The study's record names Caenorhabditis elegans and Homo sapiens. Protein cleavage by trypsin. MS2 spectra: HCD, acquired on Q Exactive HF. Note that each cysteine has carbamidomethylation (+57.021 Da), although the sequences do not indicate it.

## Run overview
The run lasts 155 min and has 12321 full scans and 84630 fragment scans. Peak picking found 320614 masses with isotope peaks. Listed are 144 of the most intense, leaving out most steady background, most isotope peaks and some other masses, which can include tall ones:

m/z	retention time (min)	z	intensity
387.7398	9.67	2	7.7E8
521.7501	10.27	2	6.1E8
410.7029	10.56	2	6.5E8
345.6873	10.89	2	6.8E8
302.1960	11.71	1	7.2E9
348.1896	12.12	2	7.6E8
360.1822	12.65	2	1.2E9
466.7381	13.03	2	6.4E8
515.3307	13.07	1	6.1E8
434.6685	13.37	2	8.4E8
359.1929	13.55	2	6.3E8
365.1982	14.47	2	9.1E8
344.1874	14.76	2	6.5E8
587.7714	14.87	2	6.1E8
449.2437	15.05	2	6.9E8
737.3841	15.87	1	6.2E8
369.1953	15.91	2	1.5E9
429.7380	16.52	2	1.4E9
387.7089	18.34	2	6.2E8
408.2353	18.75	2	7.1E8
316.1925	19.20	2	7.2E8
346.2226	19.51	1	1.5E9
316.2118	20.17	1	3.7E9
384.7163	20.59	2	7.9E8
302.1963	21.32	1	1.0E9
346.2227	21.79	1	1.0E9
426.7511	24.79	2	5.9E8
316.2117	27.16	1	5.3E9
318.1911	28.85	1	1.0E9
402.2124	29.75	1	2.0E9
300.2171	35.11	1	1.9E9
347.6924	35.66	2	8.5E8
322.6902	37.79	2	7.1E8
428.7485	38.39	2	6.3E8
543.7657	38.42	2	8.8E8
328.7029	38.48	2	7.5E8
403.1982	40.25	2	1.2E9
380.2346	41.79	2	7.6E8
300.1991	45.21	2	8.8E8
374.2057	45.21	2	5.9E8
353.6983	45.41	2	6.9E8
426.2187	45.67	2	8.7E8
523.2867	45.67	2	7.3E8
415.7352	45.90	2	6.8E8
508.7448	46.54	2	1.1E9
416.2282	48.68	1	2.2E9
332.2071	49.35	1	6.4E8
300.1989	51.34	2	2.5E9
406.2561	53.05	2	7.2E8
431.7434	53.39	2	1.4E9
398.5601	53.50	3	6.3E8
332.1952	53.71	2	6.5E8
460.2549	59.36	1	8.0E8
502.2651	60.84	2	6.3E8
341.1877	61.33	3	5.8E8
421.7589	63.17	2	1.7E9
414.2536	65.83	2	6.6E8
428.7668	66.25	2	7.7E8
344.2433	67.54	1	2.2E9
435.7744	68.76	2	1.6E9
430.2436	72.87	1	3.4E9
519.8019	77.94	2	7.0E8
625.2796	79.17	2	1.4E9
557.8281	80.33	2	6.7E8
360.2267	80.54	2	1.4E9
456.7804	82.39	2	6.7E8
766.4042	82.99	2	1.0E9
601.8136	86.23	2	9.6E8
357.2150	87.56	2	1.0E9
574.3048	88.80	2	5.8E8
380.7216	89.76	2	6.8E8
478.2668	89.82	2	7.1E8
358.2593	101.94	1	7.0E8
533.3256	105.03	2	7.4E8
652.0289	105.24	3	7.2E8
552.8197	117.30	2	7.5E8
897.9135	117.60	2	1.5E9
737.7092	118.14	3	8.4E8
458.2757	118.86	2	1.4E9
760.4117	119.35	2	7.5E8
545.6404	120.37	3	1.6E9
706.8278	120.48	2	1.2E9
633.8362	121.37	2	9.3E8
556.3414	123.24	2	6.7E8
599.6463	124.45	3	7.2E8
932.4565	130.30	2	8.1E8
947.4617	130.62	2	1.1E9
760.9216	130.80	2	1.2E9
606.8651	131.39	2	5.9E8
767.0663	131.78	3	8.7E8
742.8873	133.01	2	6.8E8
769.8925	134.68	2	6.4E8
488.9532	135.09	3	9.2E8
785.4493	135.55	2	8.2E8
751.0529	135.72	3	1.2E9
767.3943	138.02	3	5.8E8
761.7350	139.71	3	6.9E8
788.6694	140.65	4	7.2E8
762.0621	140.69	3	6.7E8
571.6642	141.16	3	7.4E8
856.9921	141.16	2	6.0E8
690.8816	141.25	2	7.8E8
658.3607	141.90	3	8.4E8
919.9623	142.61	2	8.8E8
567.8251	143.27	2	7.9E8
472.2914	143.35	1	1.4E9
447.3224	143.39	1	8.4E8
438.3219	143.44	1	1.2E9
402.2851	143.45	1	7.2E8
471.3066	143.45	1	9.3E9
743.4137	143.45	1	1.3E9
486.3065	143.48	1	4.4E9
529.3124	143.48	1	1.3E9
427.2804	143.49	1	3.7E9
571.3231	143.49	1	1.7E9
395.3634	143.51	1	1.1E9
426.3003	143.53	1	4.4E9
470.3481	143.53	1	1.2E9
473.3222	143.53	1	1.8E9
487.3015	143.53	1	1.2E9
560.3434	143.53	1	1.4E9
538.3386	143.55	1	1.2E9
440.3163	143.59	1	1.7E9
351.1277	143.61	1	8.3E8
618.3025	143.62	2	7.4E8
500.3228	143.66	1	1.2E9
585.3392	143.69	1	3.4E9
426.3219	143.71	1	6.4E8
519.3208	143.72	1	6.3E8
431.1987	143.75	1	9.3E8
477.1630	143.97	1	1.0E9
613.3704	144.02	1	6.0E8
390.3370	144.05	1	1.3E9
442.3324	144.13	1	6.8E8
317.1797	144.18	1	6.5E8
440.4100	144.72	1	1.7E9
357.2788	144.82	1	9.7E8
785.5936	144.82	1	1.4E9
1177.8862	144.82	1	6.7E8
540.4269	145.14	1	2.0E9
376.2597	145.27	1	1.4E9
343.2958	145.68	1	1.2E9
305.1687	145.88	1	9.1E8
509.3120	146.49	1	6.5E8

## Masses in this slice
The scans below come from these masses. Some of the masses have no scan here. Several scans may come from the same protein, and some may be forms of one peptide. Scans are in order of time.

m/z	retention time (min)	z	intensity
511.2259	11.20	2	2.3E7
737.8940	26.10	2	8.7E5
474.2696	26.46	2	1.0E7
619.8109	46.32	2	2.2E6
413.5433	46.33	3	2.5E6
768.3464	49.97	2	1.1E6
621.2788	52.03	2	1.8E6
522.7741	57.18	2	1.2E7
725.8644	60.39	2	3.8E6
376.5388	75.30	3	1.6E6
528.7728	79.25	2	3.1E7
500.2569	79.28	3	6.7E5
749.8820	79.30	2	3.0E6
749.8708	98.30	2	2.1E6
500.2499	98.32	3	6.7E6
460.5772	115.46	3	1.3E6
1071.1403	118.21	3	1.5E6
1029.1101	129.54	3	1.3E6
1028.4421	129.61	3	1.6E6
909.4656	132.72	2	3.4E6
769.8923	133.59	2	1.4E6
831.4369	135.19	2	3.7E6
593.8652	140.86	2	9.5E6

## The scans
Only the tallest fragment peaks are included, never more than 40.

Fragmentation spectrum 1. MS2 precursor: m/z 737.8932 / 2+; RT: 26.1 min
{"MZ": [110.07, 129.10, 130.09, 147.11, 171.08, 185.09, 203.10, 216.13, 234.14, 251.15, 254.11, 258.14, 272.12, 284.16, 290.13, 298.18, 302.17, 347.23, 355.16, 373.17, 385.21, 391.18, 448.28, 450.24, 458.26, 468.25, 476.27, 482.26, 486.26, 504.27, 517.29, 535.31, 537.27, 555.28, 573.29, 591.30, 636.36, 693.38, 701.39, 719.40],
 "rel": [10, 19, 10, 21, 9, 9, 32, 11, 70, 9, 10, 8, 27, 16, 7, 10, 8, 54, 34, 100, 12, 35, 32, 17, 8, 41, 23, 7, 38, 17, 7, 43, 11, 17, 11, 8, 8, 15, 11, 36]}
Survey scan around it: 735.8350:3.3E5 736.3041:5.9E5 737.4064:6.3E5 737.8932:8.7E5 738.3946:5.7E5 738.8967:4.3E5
Shortlist:
* GLQQHAVIHTDQK | 25%
* ATFFNISASSLTSK with an M+1 precursor | 10%
Labelled peaks (first sequence): 110.07 (Imm-H), 129.10 (y1-H2O), 130.09 (y1-NH3), 147.11 (y1), 258.14 (y2-NH3), 373.17 (y3-NH3)

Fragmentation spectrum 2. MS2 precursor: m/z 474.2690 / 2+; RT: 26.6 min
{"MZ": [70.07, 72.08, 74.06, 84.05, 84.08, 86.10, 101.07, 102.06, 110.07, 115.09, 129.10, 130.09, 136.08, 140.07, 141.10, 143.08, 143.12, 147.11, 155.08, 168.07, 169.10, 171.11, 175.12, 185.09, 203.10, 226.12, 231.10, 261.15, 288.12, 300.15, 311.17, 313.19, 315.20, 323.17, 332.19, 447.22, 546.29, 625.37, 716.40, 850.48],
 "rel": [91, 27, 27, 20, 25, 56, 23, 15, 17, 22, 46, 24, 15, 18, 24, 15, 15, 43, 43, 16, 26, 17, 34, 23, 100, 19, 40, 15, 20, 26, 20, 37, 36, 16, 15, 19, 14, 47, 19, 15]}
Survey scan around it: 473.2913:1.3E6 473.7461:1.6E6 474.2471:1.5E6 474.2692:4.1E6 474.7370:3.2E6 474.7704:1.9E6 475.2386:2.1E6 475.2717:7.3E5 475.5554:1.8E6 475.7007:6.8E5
Shortlist:
* PGPAPAAAPAK | 99%
Labelled peaks: 70.07 (Imm-P), 84.08 (Imm-K-NH3), 129.10 (y1-H2O), 130.09 (y1-NH3), 147.11 (y1), 155.08 (b2), 226.12 (internal GPA), 311.17 (internal APAA), 313.19 (y7^2+), 315.20 (y3), 323.17 (b4), 625.37 (y7), 850.48 (y10)

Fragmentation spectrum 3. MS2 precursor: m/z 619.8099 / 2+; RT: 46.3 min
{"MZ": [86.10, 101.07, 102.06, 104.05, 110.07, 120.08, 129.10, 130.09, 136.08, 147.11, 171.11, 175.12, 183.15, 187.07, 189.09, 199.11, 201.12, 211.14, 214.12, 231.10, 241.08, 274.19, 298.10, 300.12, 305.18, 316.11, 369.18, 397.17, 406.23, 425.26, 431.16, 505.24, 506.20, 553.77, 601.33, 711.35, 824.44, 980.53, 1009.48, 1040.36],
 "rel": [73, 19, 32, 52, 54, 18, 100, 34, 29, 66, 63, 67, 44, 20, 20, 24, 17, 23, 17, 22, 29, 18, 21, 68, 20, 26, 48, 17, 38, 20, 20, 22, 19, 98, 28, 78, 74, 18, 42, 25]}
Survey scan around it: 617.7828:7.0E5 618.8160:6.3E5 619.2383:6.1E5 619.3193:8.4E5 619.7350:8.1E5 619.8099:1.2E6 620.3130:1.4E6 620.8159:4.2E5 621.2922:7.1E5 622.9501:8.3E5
Shortlist:
* EEGVLGNDIHR | 99%
Labelled peaks: 86.10 (Imm-L/I), 102.06 (a1), 110.07 (Imm-H), 175.12 (y1), 231.10 (a2), 241.08 (b2-H2O), 298.10 (b3-H2O), 316.11 (b3), 397.17 (b4-H2O), 425.26 (y3), 711.35 (y6), 824.44 (y7), 980.53 (y9)

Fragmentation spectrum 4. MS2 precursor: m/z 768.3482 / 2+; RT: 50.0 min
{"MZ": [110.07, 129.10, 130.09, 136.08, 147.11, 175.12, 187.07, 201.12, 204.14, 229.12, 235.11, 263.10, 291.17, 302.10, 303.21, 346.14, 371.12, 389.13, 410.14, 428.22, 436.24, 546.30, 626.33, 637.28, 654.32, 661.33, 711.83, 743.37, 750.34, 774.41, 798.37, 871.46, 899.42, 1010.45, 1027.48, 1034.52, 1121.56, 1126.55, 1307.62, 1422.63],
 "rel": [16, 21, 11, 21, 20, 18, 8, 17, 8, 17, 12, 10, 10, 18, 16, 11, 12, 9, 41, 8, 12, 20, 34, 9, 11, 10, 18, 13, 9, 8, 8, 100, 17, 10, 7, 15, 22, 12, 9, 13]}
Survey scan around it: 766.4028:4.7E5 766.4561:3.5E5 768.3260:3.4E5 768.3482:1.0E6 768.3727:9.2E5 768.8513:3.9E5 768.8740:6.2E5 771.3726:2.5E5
Shortlist:
* DFM(ox)VQTGDPTHSGK | 99%
Labelled peaks: 110.07 (Imm-H), 129.10 (y1-H2O), 130.09 (y1-NH3), 147.11 (y1), 204.14 (y2), 235.11 (a2), 263.10 (b2), 291.17 (y3), 346.14 (b3-CH4SO), 410.14 (b3), 428.22 (y4), 626.33 (y6), 798.37 (y8), 899.42 (y9), 1010.45 (y10-NH3), 1027.48 (y10), 1126.55 (y11)

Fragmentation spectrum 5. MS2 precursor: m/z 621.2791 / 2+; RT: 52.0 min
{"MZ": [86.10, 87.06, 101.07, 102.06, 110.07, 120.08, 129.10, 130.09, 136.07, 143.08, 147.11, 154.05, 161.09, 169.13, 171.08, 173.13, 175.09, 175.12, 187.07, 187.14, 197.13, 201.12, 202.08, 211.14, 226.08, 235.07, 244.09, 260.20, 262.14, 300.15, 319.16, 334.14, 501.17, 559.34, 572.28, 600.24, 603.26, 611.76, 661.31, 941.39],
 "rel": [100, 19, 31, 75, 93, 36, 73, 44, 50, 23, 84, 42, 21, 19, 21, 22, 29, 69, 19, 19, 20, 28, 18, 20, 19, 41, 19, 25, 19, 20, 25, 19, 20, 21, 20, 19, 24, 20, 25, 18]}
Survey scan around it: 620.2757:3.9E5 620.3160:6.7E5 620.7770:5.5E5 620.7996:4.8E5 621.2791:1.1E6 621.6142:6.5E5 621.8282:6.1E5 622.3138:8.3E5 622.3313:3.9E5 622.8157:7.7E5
Shortlist:
* NSVMQSGFEDK | 90%
Labelled peaks: 87.06 (a1), 101.07 (Imm-Q), 102.06 (Imm-E), 120.08 (Imm-F), 129.10 (y1-H2O), 130.09 (y1-NH3), 147.11 (y1), 202.08 (b2), 262.14 (y2), 941.39 (y8)

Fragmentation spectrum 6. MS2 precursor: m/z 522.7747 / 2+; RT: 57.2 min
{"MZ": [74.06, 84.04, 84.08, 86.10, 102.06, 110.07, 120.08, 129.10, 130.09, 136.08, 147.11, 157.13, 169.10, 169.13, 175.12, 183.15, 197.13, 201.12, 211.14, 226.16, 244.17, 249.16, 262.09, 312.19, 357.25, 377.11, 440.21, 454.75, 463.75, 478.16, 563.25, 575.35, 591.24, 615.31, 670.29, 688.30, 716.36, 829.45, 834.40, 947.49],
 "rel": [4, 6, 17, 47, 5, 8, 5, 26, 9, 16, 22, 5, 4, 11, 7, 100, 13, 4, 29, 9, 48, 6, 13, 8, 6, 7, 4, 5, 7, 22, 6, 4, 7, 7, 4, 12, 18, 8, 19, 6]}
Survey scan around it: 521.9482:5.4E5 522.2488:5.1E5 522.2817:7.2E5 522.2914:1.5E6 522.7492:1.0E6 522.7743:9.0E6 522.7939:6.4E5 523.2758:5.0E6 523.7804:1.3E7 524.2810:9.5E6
Shortlist:
* PITCTDIPK | 99%
Labelled peaks: 74.06 (Imm-T), 84.08 (Imm-K-NH3), 86.10 (Imm-L/I), 129.10 (y1-H2O), 130.09 (y1-NH3), 147.11 (y1), 183.15 (a2), 211.14 (b2), 226.16 (y2-H2O), 244.17 (y2), 262.09 (internal TC), 312.19 (b3), 357.25 (y3), 377.11 (internal CTD), 478.16 (internal TCTD), 670.29 (b6-H2O), 688.30 (b6), 834.40 (y7), 947.49 (y8)

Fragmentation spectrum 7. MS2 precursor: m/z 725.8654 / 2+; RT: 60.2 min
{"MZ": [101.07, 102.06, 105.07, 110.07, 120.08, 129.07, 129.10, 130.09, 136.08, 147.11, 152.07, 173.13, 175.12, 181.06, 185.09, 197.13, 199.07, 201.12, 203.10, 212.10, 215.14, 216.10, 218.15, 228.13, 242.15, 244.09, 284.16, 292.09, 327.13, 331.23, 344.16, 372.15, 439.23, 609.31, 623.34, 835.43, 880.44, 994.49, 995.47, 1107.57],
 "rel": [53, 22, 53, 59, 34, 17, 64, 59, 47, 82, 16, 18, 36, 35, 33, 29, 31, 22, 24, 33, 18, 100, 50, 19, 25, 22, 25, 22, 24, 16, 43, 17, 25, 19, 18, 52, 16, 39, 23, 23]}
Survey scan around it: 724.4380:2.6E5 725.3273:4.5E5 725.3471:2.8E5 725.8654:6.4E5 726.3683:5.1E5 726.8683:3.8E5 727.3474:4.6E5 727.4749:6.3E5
Shortlist:
* SQQLNEQYEIAK | 99%
Labelled peaks: 101.07 (Imm-Q), 102.06 (Imm-E), 129.10 (y1-H2O), 130.09 (y1-NH3), 136.08 (Imm-Y), 147.11 (y1), 199.07 (b2-NH3), 201.12 (y2-NH3), 216.10 (b2), 218.15 (y2), 228.13 (internal LN), 242.15 (internal QL), 244.09 (internal NE), 327.13 (b3-NH3), 331.23 (y3), 344.16 (b3), 372.15 (internal NEQ), 439.23 (b4-H2O), 609.31 (y10-H2O^2+), 623.34 (y5), 880.44 (y7), 994.49 (y8), 1107.57 (y9)

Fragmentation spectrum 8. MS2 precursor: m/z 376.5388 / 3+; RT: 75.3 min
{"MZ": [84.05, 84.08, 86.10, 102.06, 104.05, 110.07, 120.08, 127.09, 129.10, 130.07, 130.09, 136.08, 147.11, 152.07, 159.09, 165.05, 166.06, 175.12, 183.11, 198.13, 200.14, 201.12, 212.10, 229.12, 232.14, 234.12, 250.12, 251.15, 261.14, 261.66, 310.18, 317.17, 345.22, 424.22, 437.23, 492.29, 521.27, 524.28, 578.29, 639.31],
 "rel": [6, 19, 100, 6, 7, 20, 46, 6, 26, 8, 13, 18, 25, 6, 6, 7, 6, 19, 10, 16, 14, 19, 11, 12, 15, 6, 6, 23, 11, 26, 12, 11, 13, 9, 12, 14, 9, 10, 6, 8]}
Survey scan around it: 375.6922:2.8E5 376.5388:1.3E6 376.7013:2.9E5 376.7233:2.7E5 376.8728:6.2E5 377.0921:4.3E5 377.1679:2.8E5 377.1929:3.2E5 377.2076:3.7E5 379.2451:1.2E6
Shortlist:
* IHWLGPNYK | 99%
Labelled peaks: 84.08 (Imm-K-NH3), 86.10 (Imm-L/I), 110.07 (Imm-H), 129.10 (y1-H2O), 130.09 (y1-NH3), 136.08 (Imm-Y), 147.11 (y1), 159.09 (Imm-W), 212.10 (internal PN), 251.15 (b2), 261.14 (y4^2+), 310.18 (y2), 424.22 (y3), 437.23 (b3), 521.27 (y4), 578.29 (y5)

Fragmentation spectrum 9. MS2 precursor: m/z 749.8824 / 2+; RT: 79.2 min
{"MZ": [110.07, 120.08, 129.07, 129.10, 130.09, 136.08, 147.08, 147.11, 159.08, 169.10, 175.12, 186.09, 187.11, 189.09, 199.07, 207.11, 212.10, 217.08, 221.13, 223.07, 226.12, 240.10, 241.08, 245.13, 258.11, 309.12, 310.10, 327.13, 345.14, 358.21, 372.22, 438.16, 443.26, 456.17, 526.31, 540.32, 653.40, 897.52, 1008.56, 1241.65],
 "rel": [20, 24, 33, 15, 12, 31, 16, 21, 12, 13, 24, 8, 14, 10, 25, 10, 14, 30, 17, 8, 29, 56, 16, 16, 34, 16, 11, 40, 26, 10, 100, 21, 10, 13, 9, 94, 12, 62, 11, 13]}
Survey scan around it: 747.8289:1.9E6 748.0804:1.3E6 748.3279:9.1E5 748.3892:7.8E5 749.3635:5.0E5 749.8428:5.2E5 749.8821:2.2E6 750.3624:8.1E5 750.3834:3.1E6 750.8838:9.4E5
Shortlist:
* EQSEQPFLPAPQK | 99%
Labelled peaks: 120.08 (Imm-F), 129.10 (y1-H2O), 130.09 (y1-NH3), 147.11 (y1), 169.10 (internal PA), 189.09 (internal SE-CO), 199.07 (internal SE-H2O), 217.08 (internal SE), 226.12 (internal QP), 240.10 (b2-H2O), 241.08 (b2-NH3), 245.13 (internal PF), 258.11 (b2), 327.13 (b3-H2O), 345.14 (b3), 358.21 (internal PFL), 372.22 (y3), 443.26 (y4), 456.17 (b4-H2O), 540.32 (y5), 653.40 (y6), 897.52 (y8), 1008.56 (y9-NH3), 1241.65 (y11)

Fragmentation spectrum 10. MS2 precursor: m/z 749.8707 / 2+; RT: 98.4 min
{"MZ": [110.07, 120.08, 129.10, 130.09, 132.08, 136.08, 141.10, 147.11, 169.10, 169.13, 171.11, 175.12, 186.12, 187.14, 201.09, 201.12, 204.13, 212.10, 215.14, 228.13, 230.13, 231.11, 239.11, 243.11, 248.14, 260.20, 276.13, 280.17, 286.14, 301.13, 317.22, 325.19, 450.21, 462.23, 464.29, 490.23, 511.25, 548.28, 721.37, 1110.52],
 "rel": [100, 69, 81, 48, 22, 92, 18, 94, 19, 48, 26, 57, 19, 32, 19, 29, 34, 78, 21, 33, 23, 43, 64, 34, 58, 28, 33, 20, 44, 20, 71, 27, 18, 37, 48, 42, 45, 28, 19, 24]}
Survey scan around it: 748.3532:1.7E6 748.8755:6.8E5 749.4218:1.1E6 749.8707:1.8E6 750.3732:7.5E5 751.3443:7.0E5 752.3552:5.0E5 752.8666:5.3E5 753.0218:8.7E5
Shortlist:
* QFINFDSVHYTK | 90%
Labelled peaks: 110.07 (Imm-H), 120.08 (Imm-F), 129.10 (y1-H2O), 130.09 (y1-NH3), 136.08 (Imm-Y), 147.11 (y1), 248.14 (a2), 276.13 (b2), 490.23 (y8-NH3^2+), 548.28 (y4), 1110.52 (y9)

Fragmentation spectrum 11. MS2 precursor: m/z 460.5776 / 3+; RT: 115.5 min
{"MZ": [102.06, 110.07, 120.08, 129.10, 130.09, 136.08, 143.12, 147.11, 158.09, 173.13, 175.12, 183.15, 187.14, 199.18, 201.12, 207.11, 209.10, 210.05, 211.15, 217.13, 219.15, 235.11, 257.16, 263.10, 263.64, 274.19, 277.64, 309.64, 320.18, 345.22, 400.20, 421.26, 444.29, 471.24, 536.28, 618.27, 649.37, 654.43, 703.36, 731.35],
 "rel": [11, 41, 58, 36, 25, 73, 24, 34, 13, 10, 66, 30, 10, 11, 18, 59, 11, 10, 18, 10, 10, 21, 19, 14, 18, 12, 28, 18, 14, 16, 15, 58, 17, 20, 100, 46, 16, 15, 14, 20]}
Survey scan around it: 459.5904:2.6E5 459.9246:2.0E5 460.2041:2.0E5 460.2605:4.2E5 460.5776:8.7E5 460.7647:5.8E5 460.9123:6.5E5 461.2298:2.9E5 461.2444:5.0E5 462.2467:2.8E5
Shortlist:
* YVHAM(ox)LLDFVR | 99%
Labelled peaks: 110.07 (Imm-H), 120.08 (Imm-F), 136.08 (Imm-Y), 158.09 (y1-NH3), 175.12 (y1), 209.10 (internal HA), 235.11 (internal DF-CO), 257.16 (y2-NH3), 263.10 (internal DF), 274.19 (y2), 309.64 (b5^2+), 400.20 (b3), 421.26 (y3), 471.24 (b4), 536.28 (y4), 618.27 (b5), 649.37 (y5), 703.36 (a6), 731.35 (b6)

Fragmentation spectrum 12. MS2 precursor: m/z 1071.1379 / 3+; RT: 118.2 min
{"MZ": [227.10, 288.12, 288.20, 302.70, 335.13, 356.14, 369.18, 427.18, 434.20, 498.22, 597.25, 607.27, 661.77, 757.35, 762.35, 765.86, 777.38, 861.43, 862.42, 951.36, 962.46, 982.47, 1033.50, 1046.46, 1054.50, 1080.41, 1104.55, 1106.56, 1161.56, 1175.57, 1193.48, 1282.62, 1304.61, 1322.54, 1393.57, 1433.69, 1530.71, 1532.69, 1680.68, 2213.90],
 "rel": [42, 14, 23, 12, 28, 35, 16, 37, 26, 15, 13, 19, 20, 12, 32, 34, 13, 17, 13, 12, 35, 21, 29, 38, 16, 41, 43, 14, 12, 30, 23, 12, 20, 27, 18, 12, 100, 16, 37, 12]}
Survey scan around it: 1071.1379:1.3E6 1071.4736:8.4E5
Shortlist:
* KYAEDGGDDELEASEAPEEAAATVEEEEVK with an M+1 precursor | 99%
Labelled peaks: 227.10 (internal PE), 288.12 (internal EAS), 356.14 (internal PEE), 427.18 (internal EAPE), 498.22 (internal PEEAA), 597.25 (b11^2+), 607.27 (b5), 661.77 (b12^2+), 757.35 (y14-NH3^2+), 762.35 (y6), 765.86 (y14^2+), 861.43 (y7), 951.36 (b9), 962.46 (y8), 1033.50 (y9), 1080.41 (b10), 1104.55 (y10), 1175.57 (y11), 1193.48 (b11), 1304.61 (y12), 1322.54 (b12), 1393.57 (b13), 1433.69 (y13), 1530.71 (y14), 1680.68 (b16)

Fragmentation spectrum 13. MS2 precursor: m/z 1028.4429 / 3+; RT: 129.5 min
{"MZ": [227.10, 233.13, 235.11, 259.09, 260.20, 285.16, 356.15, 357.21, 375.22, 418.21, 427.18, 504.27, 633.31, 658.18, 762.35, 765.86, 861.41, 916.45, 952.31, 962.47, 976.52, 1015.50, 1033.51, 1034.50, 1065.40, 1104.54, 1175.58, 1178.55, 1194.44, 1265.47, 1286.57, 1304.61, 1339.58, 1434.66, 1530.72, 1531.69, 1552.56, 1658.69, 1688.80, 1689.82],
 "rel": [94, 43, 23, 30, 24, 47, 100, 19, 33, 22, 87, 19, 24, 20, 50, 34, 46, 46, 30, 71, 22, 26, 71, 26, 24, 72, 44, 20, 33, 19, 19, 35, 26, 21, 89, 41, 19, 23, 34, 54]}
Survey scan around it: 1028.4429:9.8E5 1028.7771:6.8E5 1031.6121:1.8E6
Shortlist:
* YAEDGGDDELEASEAPEEAAATVEEEEVK with an M+1 precursor | 99%
Labelled peaks: 227.10 (internal PE), 235.11 (b2), 259.09 (internal EE), 356.15 (internal PEE), 357.21 (y3-H2O), 375.22 (y3), 427.18 (internal EAPE), 504.27 (y4), 633.31 (y5), 762.35 (y6), 765.86 (y14^2+), 861.41 (y7), 952.31 (b9), 962.47 (y8), 1015.50 (y9-H2O), 1033.51 (y9), 1065.40 (b10), 1104.54 (y10), 1175.58 (y11), 1194.44 (b11), 1265.47 (b12), 1304.61 (y12), 1530.72 (y14), 1552.56 (b15)

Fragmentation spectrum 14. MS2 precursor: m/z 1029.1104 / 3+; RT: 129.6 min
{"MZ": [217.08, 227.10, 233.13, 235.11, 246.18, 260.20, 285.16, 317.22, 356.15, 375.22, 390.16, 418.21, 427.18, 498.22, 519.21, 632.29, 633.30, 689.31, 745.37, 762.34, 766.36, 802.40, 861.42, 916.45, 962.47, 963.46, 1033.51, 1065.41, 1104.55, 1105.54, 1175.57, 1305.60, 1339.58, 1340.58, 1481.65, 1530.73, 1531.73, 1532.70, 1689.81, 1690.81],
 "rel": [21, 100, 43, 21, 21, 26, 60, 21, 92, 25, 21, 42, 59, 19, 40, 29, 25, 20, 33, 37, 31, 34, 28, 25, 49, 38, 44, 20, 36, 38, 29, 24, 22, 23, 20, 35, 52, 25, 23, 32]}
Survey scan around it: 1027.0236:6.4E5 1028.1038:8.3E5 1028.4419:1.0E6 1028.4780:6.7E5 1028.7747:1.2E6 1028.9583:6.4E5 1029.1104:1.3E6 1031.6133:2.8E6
Shortlist:
* YAEDGGDDELEASEAPEEAAATVEEEEVK with an M+3 precursor | 90%
Labelled peaks: 235.11 (b2), 246.18 (y2), 356.15 (internal PEE), 375.22 (y3), 427.18 (internal EAPE), 498.22 (internal PEEAA), 633.30 (y5), 762.34 (y6), 861.42 (y7), 962.47 (y8), 1033.51 (y9), 1065.41 (b10), 1104.55 (y10), 1175.57 (y11), 1530.73 (y14), 1531.73 (y14 iso1)

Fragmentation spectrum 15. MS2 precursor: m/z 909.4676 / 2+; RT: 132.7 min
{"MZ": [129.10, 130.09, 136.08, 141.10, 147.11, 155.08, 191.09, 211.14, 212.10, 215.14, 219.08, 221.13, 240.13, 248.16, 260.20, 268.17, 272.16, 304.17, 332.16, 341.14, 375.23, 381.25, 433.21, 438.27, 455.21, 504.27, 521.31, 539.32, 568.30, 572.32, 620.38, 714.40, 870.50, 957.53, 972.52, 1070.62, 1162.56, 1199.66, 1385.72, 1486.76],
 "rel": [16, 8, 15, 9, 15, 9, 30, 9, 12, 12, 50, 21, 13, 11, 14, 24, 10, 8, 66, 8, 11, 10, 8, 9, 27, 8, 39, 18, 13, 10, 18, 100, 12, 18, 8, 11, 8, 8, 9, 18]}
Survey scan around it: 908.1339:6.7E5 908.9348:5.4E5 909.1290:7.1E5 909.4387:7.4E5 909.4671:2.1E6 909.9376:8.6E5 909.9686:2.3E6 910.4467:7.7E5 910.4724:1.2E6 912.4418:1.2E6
Shortlist:
* M(ox)AITGEELSGVPLEDLK | 99%
Labelled peaks: 129.10 (y1-H2O), 130.09 (y1-NH3), 147.11 (y1), 155.08 (b2-CH4SO), 191.09 (a2), 211.14 (internal PL), 215.14 (internal IT), 219.08 (b2), 260.20 (y2), 268.17 (b3-CH4SO), 304.17 (a3), 332.16 (b3), 375.23 (y3), 433.21 (b4), 455.21 (internal PLED), 504.27 (y4), 568.30 (internal PLEDL), 714.40 (y6), 870.50 (y8), 957.53 (y9), 1070.62 (y10), 1199.66 (y11), 1385.72 (y13), 1486.76 (y14)

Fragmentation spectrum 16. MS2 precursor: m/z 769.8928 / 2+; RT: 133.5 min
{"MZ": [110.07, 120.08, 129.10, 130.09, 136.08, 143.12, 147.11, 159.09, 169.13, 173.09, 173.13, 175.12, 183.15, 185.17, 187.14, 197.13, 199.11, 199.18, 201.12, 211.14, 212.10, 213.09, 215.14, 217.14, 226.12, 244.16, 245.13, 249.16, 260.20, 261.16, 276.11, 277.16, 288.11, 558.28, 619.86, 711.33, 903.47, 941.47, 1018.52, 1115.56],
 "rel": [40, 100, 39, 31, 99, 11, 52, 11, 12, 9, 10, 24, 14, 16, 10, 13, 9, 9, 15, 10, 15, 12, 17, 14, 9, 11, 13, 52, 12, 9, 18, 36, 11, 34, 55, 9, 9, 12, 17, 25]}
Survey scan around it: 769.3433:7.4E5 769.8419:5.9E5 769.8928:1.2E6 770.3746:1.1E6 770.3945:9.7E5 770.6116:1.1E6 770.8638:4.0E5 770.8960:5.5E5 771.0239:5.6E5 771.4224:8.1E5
Shortlist:
* LYFPN(deam)GIQLTEDK | 75%
Labelled peaks: 120.08 (Imm-F), 129.10 (y1-H2O), 130.09 (y1-NH3), 136.08 (Imm-Y), 147.11 (y1), 187.14 (internal LT-CO), 197.13 (internal LT-H2O), 213.09 (internal PN(deam)), 215.14 (internal LT), 217.14 (internal FP-CO), 245.13 (internal FP), 249.16 (a2), 277.16 (b2), 558.28 (y10^2+), 903.47 (y8), 1115.56 (y10)

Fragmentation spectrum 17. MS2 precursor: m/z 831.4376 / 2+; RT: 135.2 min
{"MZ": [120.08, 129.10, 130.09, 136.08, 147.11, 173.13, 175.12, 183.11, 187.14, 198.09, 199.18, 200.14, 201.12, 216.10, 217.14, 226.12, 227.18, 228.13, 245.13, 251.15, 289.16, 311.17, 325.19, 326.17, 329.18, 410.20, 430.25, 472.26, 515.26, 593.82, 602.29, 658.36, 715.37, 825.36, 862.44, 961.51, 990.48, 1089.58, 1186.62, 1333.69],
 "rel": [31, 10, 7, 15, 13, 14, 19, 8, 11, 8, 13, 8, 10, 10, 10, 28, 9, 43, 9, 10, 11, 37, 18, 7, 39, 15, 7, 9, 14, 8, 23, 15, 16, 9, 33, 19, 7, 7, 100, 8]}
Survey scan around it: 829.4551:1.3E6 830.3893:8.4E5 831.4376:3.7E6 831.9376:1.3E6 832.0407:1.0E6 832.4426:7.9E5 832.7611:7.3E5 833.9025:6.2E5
Shortlist:
* INTFPQVFISPENR | 99%
Labelled peaks: 120.08 (Imm-F), 173.13 (internal IS-CO), 175.12 (y1), 183.11 (internal IS-H2O), 198.09 (internal NT-H2O), 200.14 (a2), 201.12 (internal IS), 216.10 (internal NT), 226.12 (internal PQ), 228.13 (b2), 289.16 (y2), 311.17 (b3-H2O), 325.19 (internal PQV), 329.18 (b3), 472.26 (y8-H2O^2+), 515.26 (y4), 593.82 (y10^2+), 602.29 (y5), 715.37 (y6), 862.44 (y7), 961.51 (y8), 1186.62 (y10), 1333.69 (y11)

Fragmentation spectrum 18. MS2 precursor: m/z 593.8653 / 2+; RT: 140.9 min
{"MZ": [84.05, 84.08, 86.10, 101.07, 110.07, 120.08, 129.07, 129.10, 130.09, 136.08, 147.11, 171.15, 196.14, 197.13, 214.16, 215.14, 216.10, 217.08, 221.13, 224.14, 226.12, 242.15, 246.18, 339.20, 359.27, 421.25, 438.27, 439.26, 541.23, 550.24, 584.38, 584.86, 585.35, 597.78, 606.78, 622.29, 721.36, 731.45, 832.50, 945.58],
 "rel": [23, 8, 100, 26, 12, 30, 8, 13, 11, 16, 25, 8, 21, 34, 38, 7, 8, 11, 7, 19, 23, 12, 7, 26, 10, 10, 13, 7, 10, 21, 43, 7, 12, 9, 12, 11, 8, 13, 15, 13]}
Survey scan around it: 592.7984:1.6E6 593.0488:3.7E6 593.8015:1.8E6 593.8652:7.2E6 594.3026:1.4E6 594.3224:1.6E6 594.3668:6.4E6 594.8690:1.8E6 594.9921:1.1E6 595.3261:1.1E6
Shortlist:
* QLLTFPQLVK | 99%
Labelled peaks: 84.05 (Imm-Q-NH3), 84.08 (Imm-K-NH3), 86.10 (Imm-L/I), 101.07 (a1), 120.08 (Imm-F), 129.10 (y1-H2O), 130.09 (y1-NH3), 147.11 (y1), 197.13 (internal LT-H2O), 214.16 (a2), 215.14 (internal LT), 224.14 (b2-H2O), 226.12 (internal PQ), 242.15 (b2), 246.18 (y2), 339.20 (internal PQL), 359.27 (y3), 438.27 (b4-H2O), 439.26 (b4-NH3), 584.38 (y5), 584.86 (precursor-H2O^2+), 585.35 (precursor-NH3^2+), 731.45 (y6), 832.50 (y7), 945.58 (y8)

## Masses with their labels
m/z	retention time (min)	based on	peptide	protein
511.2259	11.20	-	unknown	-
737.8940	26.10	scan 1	GLQQHAVIHTDQK (only a guess)	lsy-2, if the peptide is right
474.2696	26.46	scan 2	PGPAPAAAPAK	ears-1
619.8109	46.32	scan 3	EEGVLGNDIHR	ampd-1
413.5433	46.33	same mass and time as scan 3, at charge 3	EEGVLGNDIHR	ampd-1
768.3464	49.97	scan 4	DFM(ox)VQTGDPTHSGK	cyn-10
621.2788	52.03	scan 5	NSVMQSGFEDK	ampd-1
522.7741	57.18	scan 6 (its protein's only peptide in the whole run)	PITCTDIPK	Plasma membrane proteolipid 3 (Q52GX7) (rests on one peptide)
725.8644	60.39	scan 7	SQQLNEQYEIAK	nhl-2
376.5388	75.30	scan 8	IHWLGPNYK	ampd-1
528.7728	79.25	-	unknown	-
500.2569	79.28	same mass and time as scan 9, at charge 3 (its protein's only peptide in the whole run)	EQSEQPFLPAPQK	repo-1 (rests on one peptide)
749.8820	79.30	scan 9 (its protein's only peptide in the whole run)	EQSEQPFLPAPQK	repo-1 (rests on one peptide)
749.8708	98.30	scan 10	QFINFDSVHYTK	ears-1
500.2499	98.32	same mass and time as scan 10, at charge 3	QFINFDSVHYTK	ears-1
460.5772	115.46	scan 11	YVHAM(ox)LLDFVR	nhl-2
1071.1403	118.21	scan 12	KYAEDGGDDELEASEAPEEAAATVEEEEVK with an M+1 precursor	dnj-29
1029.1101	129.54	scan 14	YAEDGGDDELEASEAPEEAAATVEEEEVK with an M+3 precursor	dnj-29
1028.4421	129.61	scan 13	YAEDGGDDELEASEAPEEAAATVEEEEVK with an M+1 precursor	dnj-29
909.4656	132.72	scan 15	M(ox)AITGEELSGVPLEDLK	ampd-1
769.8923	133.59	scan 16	LYFPN(deam)GIQLTEDK (uncertain)	Strictosidine synthase conserved region domain-containing protein (O62265), if the peptide is right
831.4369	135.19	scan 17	INTFPQVFISPENR	ttc-17
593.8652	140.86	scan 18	QLLTFPQLVK	dnj-29

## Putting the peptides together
- Scans 2 and 10: 2 peptides of glutamate--tRNA ligase (ears-1, Q23315). These scans cover residues 642-653 and 993-1003 of its 1149 residues.
- Scans 3, 5, 8 and 15: 4 peptides of AMP deaminase (ampd-1, A0A2C9C377). These scans cover residues 299-315, 885-895 and 898-917 of its 948 residues.
- Scans 7 and 11: 2 peptides of B box-type domain-containing protein (nhl-2, Q19818). These scans cover residues 148-158 and 309-320 of its 1032 residues.
- Scans 12, 13, 14 and 18: 3 peptides of J domain-containing protein (dnj-29, Q9U1V9). These scans cover residues 490-519 and 660-669 of its 752 residues.